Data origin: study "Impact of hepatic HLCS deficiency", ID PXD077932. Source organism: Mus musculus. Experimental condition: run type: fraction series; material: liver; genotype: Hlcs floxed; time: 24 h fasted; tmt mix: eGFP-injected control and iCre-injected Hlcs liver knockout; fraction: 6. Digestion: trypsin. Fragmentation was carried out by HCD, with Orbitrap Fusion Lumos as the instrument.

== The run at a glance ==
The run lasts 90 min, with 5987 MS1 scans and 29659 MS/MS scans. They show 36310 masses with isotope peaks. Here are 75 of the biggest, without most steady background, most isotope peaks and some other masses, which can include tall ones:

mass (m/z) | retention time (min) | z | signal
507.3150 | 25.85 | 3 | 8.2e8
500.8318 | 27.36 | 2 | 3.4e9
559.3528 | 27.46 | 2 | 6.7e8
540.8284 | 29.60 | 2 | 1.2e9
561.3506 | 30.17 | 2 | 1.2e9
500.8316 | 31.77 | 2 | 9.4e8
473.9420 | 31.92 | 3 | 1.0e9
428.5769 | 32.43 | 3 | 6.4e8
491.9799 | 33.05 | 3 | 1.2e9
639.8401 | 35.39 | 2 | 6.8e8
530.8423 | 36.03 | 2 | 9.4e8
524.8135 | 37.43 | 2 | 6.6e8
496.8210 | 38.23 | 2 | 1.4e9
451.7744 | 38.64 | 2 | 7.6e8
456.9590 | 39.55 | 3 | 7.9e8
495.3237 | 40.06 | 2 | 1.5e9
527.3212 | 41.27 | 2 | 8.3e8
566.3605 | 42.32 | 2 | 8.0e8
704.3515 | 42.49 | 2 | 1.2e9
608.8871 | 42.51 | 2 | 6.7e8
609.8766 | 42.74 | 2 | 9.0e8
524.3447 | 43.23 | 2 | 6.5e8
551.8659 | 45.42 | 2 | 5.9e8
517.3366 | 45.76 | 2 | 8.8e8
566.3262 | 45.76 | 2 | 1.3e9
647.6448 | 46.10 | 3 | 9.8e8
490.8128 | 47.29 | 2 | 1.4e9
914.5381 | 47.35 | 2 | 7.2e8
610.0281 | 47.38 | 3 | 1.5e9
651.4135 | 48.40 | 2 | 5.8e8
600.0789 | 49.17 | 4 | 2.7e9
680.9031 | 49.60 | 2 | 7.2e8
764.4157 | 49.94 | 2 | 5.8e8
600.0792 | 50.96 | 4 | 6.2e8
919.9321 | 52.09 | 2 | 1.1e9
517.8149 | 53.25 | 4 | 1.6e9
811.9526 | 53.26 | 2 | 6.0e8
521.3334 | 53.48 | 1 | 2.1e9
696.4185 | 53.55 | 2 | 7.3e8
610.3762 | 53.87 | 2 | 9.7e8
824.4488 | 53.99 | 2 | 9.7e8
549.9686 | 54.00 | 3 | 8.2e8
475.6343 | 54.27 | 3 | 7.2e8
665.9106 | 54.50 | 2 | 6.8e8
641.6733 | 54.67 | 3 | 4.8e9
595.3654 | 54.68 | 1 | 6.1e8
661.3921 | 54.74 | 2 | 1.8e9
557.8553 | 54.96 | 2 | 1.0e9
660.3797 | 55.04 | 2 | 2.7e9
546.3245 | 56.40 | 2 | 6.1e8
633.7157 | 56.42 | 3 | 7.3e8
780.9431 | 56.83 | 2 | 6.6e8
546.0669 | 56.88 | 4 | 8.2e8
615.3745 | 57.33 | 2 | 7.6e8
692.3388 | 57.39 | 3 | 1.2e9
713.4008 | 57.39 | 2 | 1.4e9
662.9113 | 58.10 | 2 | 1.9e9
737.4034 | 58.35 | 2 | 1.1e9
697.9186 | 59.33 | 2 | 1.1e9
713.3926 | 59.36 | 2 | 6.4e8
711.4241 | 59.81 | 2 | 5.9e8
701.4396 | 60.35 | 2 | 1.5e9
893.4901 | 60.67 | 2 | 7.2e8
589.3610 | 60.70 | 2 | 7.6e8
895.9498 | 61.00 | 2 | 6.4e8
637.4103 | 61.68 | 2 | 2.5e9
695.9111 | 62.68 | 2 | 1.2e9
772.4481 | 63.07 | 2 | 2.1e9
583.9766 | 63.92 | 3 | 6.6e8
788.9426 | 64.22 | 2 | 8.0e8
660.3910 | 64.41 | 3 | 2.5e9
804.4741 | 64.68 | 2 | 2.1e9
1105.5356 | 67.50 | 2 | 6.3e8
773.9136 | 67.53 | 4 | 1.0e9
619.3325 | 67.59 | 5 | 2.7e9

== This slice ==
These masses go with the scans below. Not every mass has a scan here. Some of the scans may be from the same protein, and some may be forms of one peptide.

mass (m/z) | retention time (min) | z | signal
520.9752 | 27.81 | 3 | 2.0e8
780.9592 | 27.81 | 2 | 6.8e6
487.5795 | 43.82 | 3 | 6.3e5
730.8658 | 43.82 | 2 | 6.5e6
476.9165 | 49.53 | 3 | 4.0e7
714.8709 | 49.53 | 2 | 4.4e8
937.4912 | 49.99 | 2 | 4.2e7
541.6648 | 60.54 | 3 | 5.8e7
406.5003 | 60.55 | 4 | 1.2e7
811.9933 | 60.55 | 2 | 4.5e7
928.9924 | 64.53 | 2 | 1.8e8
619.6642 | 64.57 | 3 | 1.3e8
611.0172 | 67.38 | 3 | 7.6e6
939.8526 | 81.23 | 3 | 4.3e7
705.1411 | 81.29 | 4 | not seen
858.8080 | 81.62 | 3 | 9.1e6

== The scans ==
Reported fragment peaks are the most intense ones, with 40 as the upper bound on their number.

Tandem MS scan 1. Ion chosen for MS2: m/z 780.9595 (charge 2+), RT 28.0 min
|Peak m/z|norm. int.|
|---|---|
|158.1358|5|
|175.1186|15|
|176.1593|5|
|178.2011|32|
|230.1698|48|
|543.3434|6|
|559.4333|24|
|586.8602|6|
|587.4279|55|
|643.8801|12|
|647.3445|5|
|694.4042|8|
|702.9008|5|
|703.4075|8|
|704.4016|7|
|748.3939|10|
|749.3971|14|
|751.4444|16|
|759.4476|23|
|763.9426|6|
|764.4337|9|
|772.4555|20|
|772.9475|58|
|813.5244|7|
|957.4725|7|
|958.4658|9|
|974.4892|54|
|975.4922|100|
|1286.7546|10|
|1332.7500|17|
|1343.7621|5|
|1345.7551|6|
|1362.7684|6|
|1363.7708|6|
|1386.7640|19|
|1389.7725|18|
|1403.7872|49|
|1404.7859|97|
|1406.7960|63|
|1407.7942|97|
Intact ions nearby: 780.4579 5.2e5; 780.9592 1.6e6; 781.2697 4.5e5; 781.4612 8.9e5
Interpretation: [TMT6plex]-K[TMT6plex]PETLGSNTR (confidence 90%)
Protein: UDP-glucuronosyltransferase (Ugt2b34, Q8K154)
Annotated peaks: 175.1186 y1; 230.1698 whole tag; 559.4333 a1; 587.4279 b1; 647.3445 y6; 748.3939 y7; 813.5244 b3; 974.4892 y9

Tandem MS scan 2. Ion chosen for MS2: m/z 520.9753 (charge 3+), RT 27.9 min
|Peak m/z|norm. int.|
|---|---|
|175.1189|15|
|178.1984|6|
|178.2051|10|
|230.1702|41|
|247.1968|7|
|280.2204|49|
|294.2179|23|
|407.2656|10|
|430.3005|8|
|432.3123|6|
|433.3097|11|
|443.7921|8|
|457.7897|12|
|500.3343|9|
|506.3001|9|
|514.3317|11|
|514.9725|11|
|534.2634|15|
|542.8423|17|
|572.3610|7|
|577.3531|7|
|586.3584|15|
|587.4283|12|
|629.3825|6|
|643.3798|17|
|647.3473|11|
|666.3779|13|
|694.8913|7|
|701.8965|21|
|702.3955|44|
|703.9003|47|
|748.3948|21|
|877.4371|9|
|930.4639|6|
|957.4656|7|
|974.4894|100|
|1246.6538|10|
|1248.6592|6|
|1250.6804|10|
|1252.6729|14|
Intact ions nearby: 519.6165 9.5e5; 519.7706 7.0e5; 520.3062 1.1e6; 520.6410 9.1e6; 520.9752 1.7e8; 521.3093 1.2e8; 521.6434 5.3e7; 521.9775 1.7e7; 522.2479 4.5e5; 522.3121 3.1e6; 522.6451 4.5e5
The same neutral mass as scan 1, at another charge and at about the same time. Recurring here: that scan's b1, y1, y6, y7 and y9.
Interpretation: [TMT6plex]-K[TMT6plex]PETLGSNTR (confidence 99%)
Protein: UDP-glucuronosyltransferase (Ugt2b34, Q8K154)
Annotated peaks: 175.1189 y1; 230.1702 whole tag; 294.2179 b1²⁺; 407.2656 b3²⁺; 457.7897 b4²⁺; 514.3317 b5²⁺; 514.9725 prec-H2O³⁺; 534.2634 y5; 542.8423 b6²⁺; 577.3531 b7-H2O²⁺; 586.3584 b7²⁺; 587.4283 b1; 643.3798 b8²⁺; 647.3473 y6; 748.3948 y7; 877.4371 y8; 957.4656 y9-NH3; 974.4894 y9

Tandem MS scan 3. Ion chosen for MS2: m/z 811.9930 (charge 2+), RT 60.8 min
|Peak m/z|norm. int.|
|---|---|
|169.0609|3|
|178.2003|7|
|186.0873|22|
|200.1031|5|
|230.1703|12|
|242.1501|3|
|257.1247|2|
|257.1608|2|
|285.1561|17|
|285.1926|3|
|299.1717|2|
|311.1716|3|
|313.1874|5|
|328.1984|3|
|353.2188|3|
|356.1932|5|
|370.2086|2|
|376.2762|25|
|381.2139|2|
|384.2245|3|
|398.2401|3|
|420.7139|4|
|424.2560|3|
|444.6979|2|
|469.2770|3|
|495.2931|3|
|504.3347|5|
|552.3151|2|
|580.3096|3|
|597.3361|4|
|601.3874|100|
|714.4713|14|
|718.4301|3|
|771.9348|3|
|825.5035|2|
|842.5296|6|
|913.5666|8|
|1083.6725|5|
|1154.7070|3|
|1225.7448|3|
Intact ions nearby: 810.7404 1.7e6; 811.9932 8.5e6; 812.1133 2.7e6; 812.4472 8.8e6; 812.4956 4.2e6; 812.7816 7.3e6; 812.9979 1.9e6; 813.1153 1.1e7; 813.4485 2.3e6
Interpretation: ANVIAAGLAQIPQK[TMT6plex] (confidence 99%)
Protein: UDP-glucuronosyltransferase (Ugt2b34, Q8K154)
Annotated peaks: 169.0609 b2-NH3; 186.0873 b2; 200.1031 AQ internal; 230.1703 whole tag; 242.1501 QI internal; 257.1608 a3; 285.1561 b3; 313.1874 LAQ internal; 370.2086 GLAQ internal; 376.2762 y1; 381.2139 b4-NH3; 398.2401 b4; 469.2770 b5; 504.3347 y2; 580.3096 b7-NH3; 597.3361 b7; 601.3874 y3; 714.4713 y4; 825.5035 y5-NH3; 842.5296 y5; 913.5666 y6; 1083.6725 y8; 1154.7070 y9; 1225.7448 y10

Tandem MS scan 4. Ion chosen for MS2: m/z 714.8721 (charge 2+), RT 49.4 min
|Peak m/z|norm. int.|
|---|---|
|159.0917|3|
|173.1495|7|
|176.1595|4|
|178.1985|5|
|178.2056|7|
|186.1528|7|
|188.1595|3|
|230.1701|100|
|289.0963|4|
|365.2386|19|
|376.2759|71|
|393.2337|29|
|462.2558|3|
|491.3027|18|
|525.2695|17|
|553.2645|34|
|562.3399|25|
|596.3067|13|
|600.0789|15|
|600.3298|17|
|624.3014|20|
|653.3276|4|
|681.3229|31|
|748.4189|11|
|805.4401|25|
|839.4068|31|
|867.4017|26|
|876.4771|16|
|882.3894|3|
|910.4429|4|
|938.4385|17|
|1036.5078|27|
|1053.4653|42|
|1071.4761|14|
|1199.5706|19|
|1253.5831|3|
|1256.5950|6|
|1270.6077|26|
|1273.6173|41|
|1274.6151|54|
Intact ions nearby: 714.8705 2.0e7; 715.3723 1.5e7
Interpretation: [TMT6plex]-YC[Carbamidomethyl]AGWADK[TMT6plex] (confidence 99%)
Protein: Aldehyde dehydrogenase 1A1 (Aldh1a1, P24549)
Annotated peaks: 159.0917 imm(W); 230.1701 whole tag; 289.0963 C[Carbamidomethyl]AG internal; 365.2386 a1; 376.2759 y1; 393.2337 b1; 491.3027 y2; 525.2695 a2; 553.2645 b2; 562.3399 y3; 596.3067 a3; 624.3014 b3; 653.3276 a4; 681.3229 b4; 748.4189 y4; 805.4401 y5; 839.4068 a5; 867.4017 b5; 876.4771 y6; 910.4429 a6; 938.4385 b6; 1036.5078 y7; 1053.4653 b7

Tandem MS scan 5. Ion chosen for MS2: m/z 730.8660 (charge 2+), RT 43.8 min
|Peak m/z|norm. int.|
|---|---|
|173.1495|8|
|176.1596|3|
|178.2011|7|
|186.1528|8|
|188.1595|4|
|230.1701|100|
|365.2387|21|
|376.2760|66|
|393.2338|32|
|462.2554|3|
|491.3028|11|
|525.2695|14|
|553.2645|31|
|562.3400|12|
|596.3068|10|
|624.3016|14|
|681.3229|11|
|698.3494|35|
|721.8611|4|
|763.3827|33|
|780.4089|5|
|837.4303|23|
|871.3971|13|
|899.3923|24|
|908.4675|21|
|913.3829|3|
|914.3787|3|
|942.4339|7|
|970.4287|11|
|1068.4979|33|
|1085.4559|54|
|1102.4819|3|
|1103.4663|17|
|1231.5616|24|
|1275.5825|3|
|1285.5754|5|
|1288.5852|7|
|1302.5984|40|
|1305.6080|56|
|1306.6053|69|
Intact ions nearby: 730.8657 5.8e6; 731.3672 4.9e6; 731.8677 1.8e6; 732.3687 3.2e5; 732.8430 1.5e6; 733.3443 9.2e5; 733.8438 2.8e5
Compared with scan 4, this peptide measures about 31.99 Da heavier. The peaks in common include that scan's b1, b2, b3, b4, y1, y2 and y3. Moved by the same mass: that scan's b5 to 899.3923, b6 to 970.4287, b7 to 1085.4559, y4 to 780.4089, y5 to 837.4303.
Interpretation: [TMT6plex]-YC[Carbamidomethyl]AGW[Dioxidation]ADK[TMT6plex] (confidence 90%)
Protein: Aldehyde dehydrogenase 1A1 (Aldh1a1, P24549)
Annotated peaks: 230.1701 whole tag; 365.2387 a1; 376.2760 y1; 393.2338 b1; 491.3028 y2; 525.2695 a2; 553.2645 b2; 562.3400 y3; 596.3068 a3; 624.3016 b3; 681.3229 b4; 721.8611 prec-H2O²⁺; 763.3827 y4-NH3; 780.4089 y4; 837.4303 y5; 871.3971 a5; 899.3923 b5; 908.4675 y6; 942.4339 a6; 970.4287 b6; 1068.4979 y7; 1085.4559 b7

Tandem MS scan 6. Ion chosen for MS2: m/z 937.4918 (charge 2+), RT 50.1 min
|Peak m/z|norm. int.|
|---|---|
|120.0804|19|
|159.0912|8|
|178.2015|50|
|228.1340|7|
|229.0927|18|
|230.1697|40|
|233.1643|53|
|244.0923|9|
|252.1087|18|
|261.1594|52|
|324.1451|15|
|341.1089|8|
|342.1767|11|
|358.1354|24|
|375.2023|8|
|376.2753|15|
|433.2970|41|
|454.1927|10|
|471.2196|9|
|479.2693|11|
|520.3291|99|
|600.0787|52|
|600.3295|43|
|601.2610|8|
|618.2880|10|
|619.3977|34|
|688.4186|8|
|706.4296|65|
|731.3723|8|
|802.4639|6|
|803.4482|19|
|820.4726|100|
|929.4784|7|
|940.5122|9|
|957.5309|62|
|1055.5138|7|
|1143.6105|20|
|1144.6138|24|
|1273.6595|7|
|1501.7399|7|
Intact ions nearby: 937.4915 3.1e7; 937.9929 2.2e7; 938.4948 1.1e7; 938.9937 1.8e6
Interpretation: IFINNEWHNSVSGK[TMT6plex] (confidence 99%)
Protein: Aldehyde dehydrogenase 1A1 (Aldh1a1, P24549)
Annotated peaks: 120.0804 imm(F); 159.0912 imm(W); 228.1340 IN internal; 229.0927 NN internal; 230.1697 whole tag; 233.1643 a2; 244.0923 NE internal; 252.1087 HN internal; 261.1594 b2; 324.1451 WH internal; 342.1767 INN internal; 358.1354 NNE internal; 375.2023 FIN internal; 376.2753 y1; 433.2970 y2; 471.2196 INNE internal; 479.2693 y7²⁺; 520.3291 y3; 619.3977 y4; 688.4186 y5-H2O; 706.4296 y5; 731.3723 b6; 802.4639 y6-H2O; 803.4482 y6-NH3; 820.4726 y6; 940.5122 y7-NH3; 957.5309 y7; 1143.6105 y8; 1144.6138 y8+i

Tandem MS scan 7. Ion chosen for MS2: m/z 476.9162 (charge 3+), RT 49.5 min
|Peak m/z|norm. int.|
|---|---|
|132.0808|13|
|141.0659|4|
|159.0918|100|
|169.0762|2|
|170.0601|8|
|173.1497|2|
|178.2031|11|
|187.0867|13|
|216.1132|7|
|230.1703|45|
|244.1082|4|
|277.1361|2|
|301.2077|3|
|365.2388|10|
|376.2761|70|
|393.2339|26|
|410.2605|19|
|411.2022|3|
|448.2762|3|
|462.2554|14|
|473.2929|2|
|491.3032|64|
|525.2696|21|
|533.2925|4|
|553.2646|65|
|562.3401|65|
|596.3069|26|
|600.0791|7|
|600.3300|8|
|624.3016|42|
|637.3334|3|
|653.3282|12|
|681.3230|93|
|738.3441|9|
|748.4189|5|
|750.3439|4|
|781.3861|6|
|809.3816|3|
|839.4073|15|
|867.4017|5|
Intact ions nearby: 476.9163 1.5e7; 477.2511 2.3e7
The same neutral mass as scan 4, in a different charge state and at about the same time. Recurring here: scan 4's b2, b3, b4, b5, y1, y2, y3 and y4.
Interpretation: [TMT6plex]-YC[Carbamidomethyl]AGWADK[TMT6plex] (confidence 99%)
Protein: Aldehyde dehydrogenase 1A1 (Aldh1a1, P24549)
Annotated peaks: 159.0918 imm(W); 216.1132 GW-CO internal; 230.1703 whole tag; 244.1082 GW internal; 365.2388 a1; 376.2761 y1; 393.2339 b1; 473.2929 y2-H2O; 491.3032 y2; 525.2696 a2; 553.2646 b2; 562.3401 y3; 596.3069 a3; 624.3016 b3; 653.3282 a4; 681.3230 b4; 748.4189 y4; 839.4073 a5; 867.4017 b5

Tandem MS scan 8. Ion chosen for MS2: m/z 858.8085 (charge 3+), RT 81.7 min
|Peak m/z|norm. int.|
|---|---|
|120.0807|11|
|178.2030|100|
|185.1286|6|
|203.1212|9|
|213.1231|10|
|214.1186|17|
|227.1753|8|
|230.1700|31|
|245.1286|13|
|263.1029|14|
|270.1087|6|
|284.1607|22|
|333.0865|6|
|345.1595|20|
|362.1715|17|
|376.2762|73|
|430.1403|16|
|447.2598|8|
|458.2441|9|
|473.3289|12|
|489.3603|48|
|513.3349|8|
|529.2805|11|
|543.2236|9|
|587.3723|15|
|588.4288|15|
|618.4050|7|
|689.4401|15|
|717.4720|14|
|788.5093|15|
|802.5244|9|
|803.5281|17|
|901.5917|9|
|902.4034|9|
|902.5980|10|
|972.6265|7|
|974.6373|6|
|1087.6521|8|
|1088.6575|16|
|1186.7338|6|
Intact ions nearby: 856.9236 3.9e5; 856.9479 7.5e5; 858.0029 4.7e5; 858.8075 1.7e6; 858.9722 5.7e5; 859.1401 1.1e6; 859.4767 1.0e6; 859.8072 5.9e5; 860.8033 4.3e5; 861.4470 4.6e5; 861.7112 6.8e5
Interpretation: FDVILADPFIPC[Carbamidomethyl]GDLLAEVLK[TMT6plex] (confidence 90%)
Protein: UDP-glucuronosyltransferase (Ugt2b34, Q8K154)
Annotated peaks: 120.0807 imm(F); 230.1700 whole tag; 263.1029 b2; 333.0865 C[Carbamidomethyl]GD internal; 362.1715 b3; 376.2762 y1; 430.1403 PC[Carbamidomethyl]GD internal; 489.3603 y2; 543.2236 PC[Carbamidomethyl]GDL internal; 588.4288 y3; 717.4720 y4; 788.5093 y5; 901.5917 y6; 1186.7338 y9

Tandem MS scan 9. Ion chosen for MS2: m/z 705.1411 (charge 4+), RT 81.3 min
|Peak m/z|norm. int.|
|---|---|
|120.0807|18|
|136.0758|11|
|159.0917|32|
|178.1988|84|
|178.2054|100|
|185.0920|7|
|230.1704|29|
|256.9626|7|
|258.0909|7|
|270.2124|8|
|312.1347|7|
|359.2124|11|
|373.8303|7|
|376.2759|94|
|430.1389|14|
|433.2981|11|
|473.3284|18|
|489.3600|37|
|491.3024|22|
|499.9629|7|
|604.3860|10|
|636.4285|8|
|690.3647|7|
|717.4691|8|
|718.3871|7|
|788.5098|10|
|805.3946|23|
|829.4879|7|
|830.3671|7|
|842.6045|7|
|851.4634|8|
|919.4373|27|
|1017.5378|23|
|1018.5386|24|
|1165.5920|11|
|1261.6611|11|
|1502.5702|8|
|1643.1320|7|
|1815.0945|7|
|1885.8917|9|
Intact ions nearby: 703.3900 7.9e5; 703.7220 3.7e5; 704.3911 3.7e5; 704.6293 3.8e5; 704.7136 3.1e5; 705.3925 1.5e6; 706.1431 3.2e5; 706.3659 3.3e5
Compared with scan 8, this peptide measures about 243.13 Da heavier. The peaks in common include scan 8's y1, y2, y4 and y5.
Interpretation: SRFDVILADPFIPC[Carbamidomethyl]GDLLAEVLK[TMT6plex] (confidence 90%)
Protein: UDP-glucuronosyltransferase (Ugt2b34, Q8K154)
Annotated peaks: 120.0807 imm(F); 230.1704 whole tag; 376.2759 y1; 430.1389 PC[Carbamidomethyl]GD internal; 489.3600 y2; 717.4691 y4; 718.3871 b6; 788.5098 y5; 1017.5378 b9; 1018.5386 b9+i; 1261.6611 b11

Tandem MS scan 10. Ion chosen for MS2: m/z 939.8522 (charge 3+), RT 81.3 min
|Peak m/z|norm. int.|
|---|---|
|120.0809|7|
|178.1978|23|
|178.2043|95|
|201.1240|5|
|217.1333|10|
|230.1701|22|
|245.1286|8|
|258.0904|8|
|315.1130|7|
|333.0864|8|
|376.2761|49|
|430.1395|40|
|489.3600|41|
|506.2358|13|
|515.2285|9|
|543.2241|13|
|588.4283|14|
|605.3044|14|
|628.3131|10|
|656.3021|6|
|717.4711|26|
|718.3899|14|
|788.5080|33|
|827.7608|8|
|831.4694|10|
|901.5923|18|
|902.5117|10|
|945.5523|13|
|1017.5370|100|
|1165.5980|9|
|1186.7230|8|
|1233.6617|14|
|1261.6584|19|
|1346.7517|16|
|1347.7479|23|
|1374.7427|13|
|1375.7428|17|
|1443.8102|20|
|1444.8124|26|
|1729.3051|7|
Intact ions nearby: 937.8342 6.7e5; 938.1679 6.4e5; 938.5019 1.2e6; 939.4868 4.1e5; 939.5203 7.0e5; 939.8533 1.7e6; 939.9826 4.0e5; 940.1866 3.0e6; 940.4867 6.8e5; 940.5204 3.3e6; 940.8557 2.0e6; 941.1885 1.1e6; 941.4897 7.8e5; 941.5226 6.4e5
Same neutral mass as scan 9, in a different charge state and at about the same time. Shared peaks include that scan's b6, b9, b11, y1, y2, y4 and y5.
Interpretation: SRFDVILADPFIPC[Carbamidomethyl]GDLLAEVLK[TMT6plex] (confidence 99%)
Protein: UDP-glucuronosyltransferase (Ugt2b34, Q8K154)
Annotated peaks: 120.0809 imm(F); 217.1333 PF-CO internal; 230.1701 whole tag; 245.1286 PF internal; 258.0904 PC[Carbamidomethyl] internal; 315.1130 PC[Carbamidomethyl]G internal; 333.0864 C[Carbamidomethyl]GD internal; 376.2761 y1; 430.1395 PC[Carbamidomethyl]GD internal; 489.3600 y2; 506.2358 b4; 543.2241 PC[Carbamidomethyl]GDL internal; 588.4283 y3; 605.3044 b5; 717.4711 y4; 718.3899 b6; 788.5080 y5; 831.4694 b7; 901.5923 y6; 902.5117 b8; 1017.5370 b9; 1186.7230 y9; 1233.6617 a11; 1261.6584 b11; 1346.7517 y10; 1347.7479 y10+i; 1374.7427 b12; 1375.7428 b12+i; 1443.8102 y11; 1444.8124 y11+i

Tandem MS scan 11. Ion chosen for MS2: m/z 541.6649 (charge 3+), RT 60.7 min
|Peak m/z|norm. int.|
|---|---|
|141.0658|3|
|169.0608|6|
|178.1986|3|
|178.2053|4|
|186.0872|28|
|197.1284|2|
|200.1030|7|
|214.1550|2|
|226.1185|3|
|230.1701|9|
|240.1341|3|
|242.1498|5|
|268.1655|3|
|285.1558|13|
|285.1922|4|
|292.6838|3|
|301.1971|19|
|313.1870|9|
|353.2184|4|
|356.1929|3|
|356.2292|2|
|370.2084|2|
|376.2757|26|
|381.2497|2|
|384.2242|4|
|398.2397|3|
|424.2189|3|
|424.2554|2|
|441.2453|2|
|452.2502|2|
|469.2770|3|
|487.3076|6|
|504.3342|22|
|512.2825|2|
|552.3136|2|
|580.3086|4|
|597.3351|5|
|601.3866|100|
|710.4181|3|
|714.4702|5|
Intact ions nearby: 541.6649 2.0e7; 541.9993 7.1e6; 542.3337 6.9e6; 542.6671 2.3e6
The same neutral mass as scan 3, at another charge and at about the same time. Shared peaks include scan 3's b3, b4, b5, b7, y1, y2, y3 and y4.
Interpretation: ANVIAAGLAQIPQK[TMT6plex] (confidence 99%)
Protein: UDP-glucuronosyltransferase (Ugt2b34, Q8K154)
Annotated peaks: 169.0608 b2-NH3; 186.0872 b2; 200.1030 AQ internal; 214.1550 QI-CO internal; 226.1185 PQ internal; 230.1701 whole tag; 242.1498 QI internal; 285.1558 b3; 292.6838 y3-NH3²⁺; 301.1971 y3²⁺; 313.1870 LAQ internal; 370.2084 GLAQ internal; 376.2757 y1; 398.2397 b4; 452.2502 b5-NH3; 469.2770 b5; 487.3076 y2-NH3; 504.3342 y2; 580.3086 b7-NH3; 597.3351 b7; 601.3866 y3; 710.4181 b8; 714.4702 y4

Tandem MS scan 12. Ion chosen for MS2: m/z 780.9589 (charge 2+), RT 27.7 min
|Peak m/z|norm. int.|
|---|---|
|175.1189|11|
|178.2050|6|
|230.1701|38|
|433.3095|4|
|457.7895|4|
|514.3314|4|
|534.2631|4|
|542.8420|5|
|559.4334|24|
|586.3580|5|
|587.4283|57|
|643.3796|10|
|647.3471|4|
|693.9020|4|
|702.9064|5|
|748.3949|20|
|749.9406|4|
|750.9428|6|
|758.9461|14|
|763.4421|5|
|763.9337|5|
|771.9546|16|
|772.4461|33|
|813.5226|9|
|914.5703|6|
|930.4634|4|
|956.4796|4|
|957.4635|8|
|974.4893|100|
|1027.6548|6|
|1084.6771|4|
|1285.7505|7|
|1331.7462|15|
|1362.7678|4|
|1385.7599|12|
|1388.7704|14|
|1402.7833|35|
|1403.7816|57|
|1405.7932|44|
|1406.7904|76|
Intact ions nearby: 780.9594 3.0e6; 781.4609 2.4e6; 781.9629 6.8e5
The same neutral mass as scan 2, in a different charge state and at about the same time. Recurring here: that scan's b6²⁺, b7²⁺, b8²⁺, y1, y5, y6, y7 and y9.
Interpretation: [TMT6plex]-K[TMT6plex]PETLGSNTR (confidence 99%)
Protein: UDP-glucuronosyltransferase (Ugt2b34, Q8K154)
Annotated peaks: 175.1189 y1; 230.1701 whole tag; 514.3314 b5²⁺; 534.2631 y5; 542.8420 b6²⁺; 559.4334 a1; 586.3580 b7²⁺; 587.4283 b1; 643.3796 b8²⁺; 647.3471 y6; 693.9020 b9²⁺; 748.3949 y7; 771.9546 prec-H2O²⁺; 772.4461 prec-NH3²⁺; 813.5226 b3; 914.5703 b4; 956.4796 y9-H2O; 957.4635 y9-NH3; 974.4893 y9; 1027.6548 b5; 1084.6771 b6; 1285.7505 b8

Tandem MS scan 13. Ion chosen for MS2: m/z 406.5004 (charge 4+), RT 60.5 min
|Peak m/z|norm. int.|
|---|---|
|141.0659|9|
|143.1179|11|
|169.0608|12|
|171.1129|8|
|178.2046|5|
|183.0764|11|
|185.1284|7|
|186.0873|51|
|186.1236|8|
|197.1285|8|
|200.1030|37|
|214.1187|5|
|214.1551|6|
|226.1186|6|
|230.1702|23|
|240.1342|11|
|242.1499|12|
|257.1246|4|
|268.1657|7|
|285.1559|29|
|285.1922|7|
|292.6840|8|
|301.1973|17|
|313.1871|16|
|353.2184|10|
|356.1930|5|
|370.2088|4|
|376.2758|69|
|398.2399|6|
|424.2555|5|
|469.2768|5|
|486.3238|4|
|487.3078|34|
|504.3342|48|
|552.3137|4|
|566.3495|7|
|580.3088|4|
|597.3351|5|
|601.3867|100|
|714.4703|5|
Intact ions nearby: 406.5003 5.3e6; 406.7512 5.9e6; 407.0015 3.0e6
The same neutral mass as scan 11, in a different charge state and at about the same time. The peaks in common include scan 11's b4, b5, b7, y1, y2, y3, y3²⁺ and y4.
Interpretation: ANVIAAGLAQIPQK[TMT6plex] (confidence 99%)
Protein: UDP-glucuronosyltransferase (Ugt2b34, Q8K154)
Annotated peaks: 143.1179 GL-CO internal; 169.0608 b2-NH3; 171.1129 GL internal; 185.1284 IA internal; 186.0873 b2; 186.1236 NV-CO internal; 200.1030 AQ internal; 214.1187 NV internal; 214.1551 QI-CO internal; 226.1186 PQ internal; 230.1702 whole tag; 242.1499 QI internal; 285.1559 b3; 292.6840 y3-NH3²⁺; 301.1973 y3²⁺; 313.1871 LAQ internal; 370.2088 GLAQ internal; 376.2758 y1; 398.2399 b4; 469.2768 b5; 486.3238 y2-H2O; 487.3078 y2-NH3; 504.3342 y2; 580.3088 b7-NH3; 597.3351 b7; 601.3867 y3; 714.4703 y4

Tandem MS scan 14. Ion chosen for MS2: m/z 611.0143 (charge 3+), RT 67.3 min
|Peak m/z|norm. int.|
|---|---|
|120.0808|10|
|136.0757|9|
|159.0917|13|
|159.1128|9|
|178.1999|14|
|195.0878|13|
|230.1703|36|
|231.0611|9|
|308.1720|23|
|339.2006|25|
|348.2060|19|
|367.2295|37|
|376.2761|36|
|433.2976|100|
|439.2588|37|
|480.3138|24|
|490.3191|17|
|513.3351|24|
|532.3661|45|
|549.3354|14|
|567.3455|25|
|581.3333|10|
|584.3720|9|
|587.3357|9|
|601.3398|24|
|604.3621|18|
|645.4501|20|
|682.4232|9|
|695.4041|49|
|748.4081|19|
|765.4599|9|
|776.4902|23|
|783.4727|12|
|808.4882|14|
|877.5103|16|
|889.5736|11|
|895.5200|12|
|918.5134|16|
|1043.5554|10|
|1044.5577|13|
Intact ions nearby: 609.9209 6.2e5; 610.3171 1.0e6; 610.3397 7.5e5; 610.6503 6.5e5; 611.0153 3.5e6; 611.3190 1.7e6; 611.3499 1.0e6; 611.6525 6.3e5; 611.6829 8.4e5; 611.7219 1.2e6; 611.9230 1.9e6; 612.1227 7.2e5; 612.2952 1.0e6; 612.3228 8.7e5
Interpretation: DRLLLATMEALNGGK[TMT6plex] (confidence 99%)
Protein: Aldehyde dehydrogenase 1A1 (Aldh1a1, P24549)
Annotated peaks: 230.1703 whole tag; 376.2761 y1; 433.2976 y2; 490.3191 y3; 587.3357 y4-NH3; 604.3621 y4; 682.4232 b6; 765.4599 b7-H2O; 783.4727 b7; 1043.5554 b9; 1044.5577 b9+i

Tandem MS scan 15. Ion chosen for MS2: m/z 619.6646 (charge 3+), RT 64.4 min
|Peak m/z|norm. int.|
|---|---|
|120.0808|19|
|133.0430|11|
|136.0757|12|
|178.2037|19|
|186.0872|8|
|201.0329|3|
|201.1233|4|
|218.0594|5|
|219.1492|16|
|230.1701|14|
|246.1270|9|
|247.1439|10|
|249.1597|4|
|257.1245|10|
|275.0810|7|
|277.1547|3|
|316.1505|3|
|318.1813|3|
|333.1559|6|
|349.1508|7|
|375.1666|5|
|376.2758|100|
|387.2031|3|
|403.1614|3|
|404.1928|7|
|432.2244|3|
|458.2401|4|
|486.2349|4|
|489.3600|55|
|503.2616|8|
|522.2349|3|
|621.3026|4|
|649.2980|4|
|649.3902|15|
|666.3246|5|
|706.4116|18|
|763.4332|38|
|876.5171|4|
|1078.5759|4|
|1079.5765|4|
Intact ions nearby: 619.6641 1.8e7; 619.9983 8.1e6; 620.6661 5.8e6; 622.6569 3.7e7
Interpretation: VFANAYLSDLGGC[Carbamidomethyl]IK[TMT6plex] (confidence 99%)
Protein: Aldehyde dehydrogenase 1A1 (Aldh1a1, P24549)
Annotated peaks: 120.0808 imm(F); 133.0430 imm(C(cam)); 136.0757 imm(Y); 186.0872 AN internal; 201.1233 LS internal; 218.0594 GC[Carbamidomethyl] internal; 219.1492 a2; 230.1701 whole tag; 247.1439 b2; 249.1597 YL-CO internal; 257.1245 ANA internal; 275.0810 GGC[Carbamidomethyl] internal; 277.1547 YL internal; 316.1505 LSD internal; 318.1813 b3; 333.1559 FAN internal; 349.1508 NAY internal; 376.2758 y1; 404.1928 FANA internal; 432.2244 b4; 486.2349 b5-NH3; 489.3600 y2; 503.2616 b5; 649.2980 b6-NH3; 649.3902 y3; 666.3246 b6; 706.4116 y4; 763.4332 y5; 876.5171 y6; 1078.5759 y8; 1079.5765 y8+i

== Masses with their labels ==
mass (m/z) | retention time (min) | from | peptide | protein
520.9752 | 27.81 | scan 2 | [TMT6plex]-K[TMT6plex]PETLGSNTR | Ugt2b34
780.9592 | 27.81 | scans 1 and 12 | [TMT6plex]-K[TMT6plex]PETLGSNTR | Ugt2b34
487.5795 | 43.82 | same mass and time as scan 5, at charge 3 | [TMT6plex]-YC[Carbamidomethyl]AGW[Dioxidation]ADK[TMT6plex] | Aldh1a1
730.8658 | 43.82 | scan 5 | [TMT6plex]-YC[Carbamidomethyl]AGW[Dioxidation]ADK[TMT6plex] | Aldh1a1
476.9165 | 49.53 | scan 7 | [TMT6plex]-YC[Carbamidomethyl]AGWADK[TMT6plex] | Aldh1a1
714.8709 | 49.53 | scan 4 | [TMT6plex]-YC[Carbamidomethyl]AGWADK[TMT6plex] | Aldh1a1
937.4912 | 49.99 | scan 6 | IFINNEWHNSVSGK[TMT6plex] | Aldh1a1
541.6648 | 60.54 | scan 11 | ANVIAAGLAQIPQK[TMT6plex] | Ugt2b34
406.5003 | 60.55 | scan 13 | ANVIAAGLAQIPQK[TMT6plex] | Ugt2b34
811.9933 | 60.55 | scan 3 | ANVIAAGLAQIPQK[TMT6plex] | Ugt2b34
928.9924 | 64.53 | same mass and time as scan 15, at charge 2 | VFANAYLSDLGGC[Carbamidomethyl]IK[TMT6plex] | Aldh1a1
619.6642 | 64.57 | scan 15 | VFANAYLSDLGGC[Carbamidomethyl]IK[TMT6plex] | Aldh1a1
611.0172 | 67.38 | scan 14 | DRLLLATMEALNGGK[TMT6plex] | Aldh1a1
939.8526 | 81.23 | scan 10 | SRFDVILADPFIPC[Carbamidomethyl]GDLLAEVLK[TMT6plex] | Ugt2b34
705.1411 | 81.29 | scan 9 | SRFDVILADPFIPC[Carbamidomethyl]GDLLAEVLK[TMT6plex] | Ugt2b34
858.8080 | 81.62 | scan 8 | FDVILADPFIPC[Carbamidomethyl]GDLLAEVLK[TMT6plex] | Ugt2b34

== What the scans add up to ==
- Scans 1, 2, 3, 8, 9, 10, 11, 12 and 13: 4 peptides of UDP-glucuronosyltransferase (Ugt2b34, Q8K154). These scans cover residues 146-168, 324-337 and 346-355 of its 532 residues.
- Scans 4, 5, 6, 7, 14 and 15: 4 peptides of Aldehyde dehydrogenase 1A1 (Aldh1a1, P24549). These scans cover residues 23-36, 99-128 and 132-139 of its 501 residues.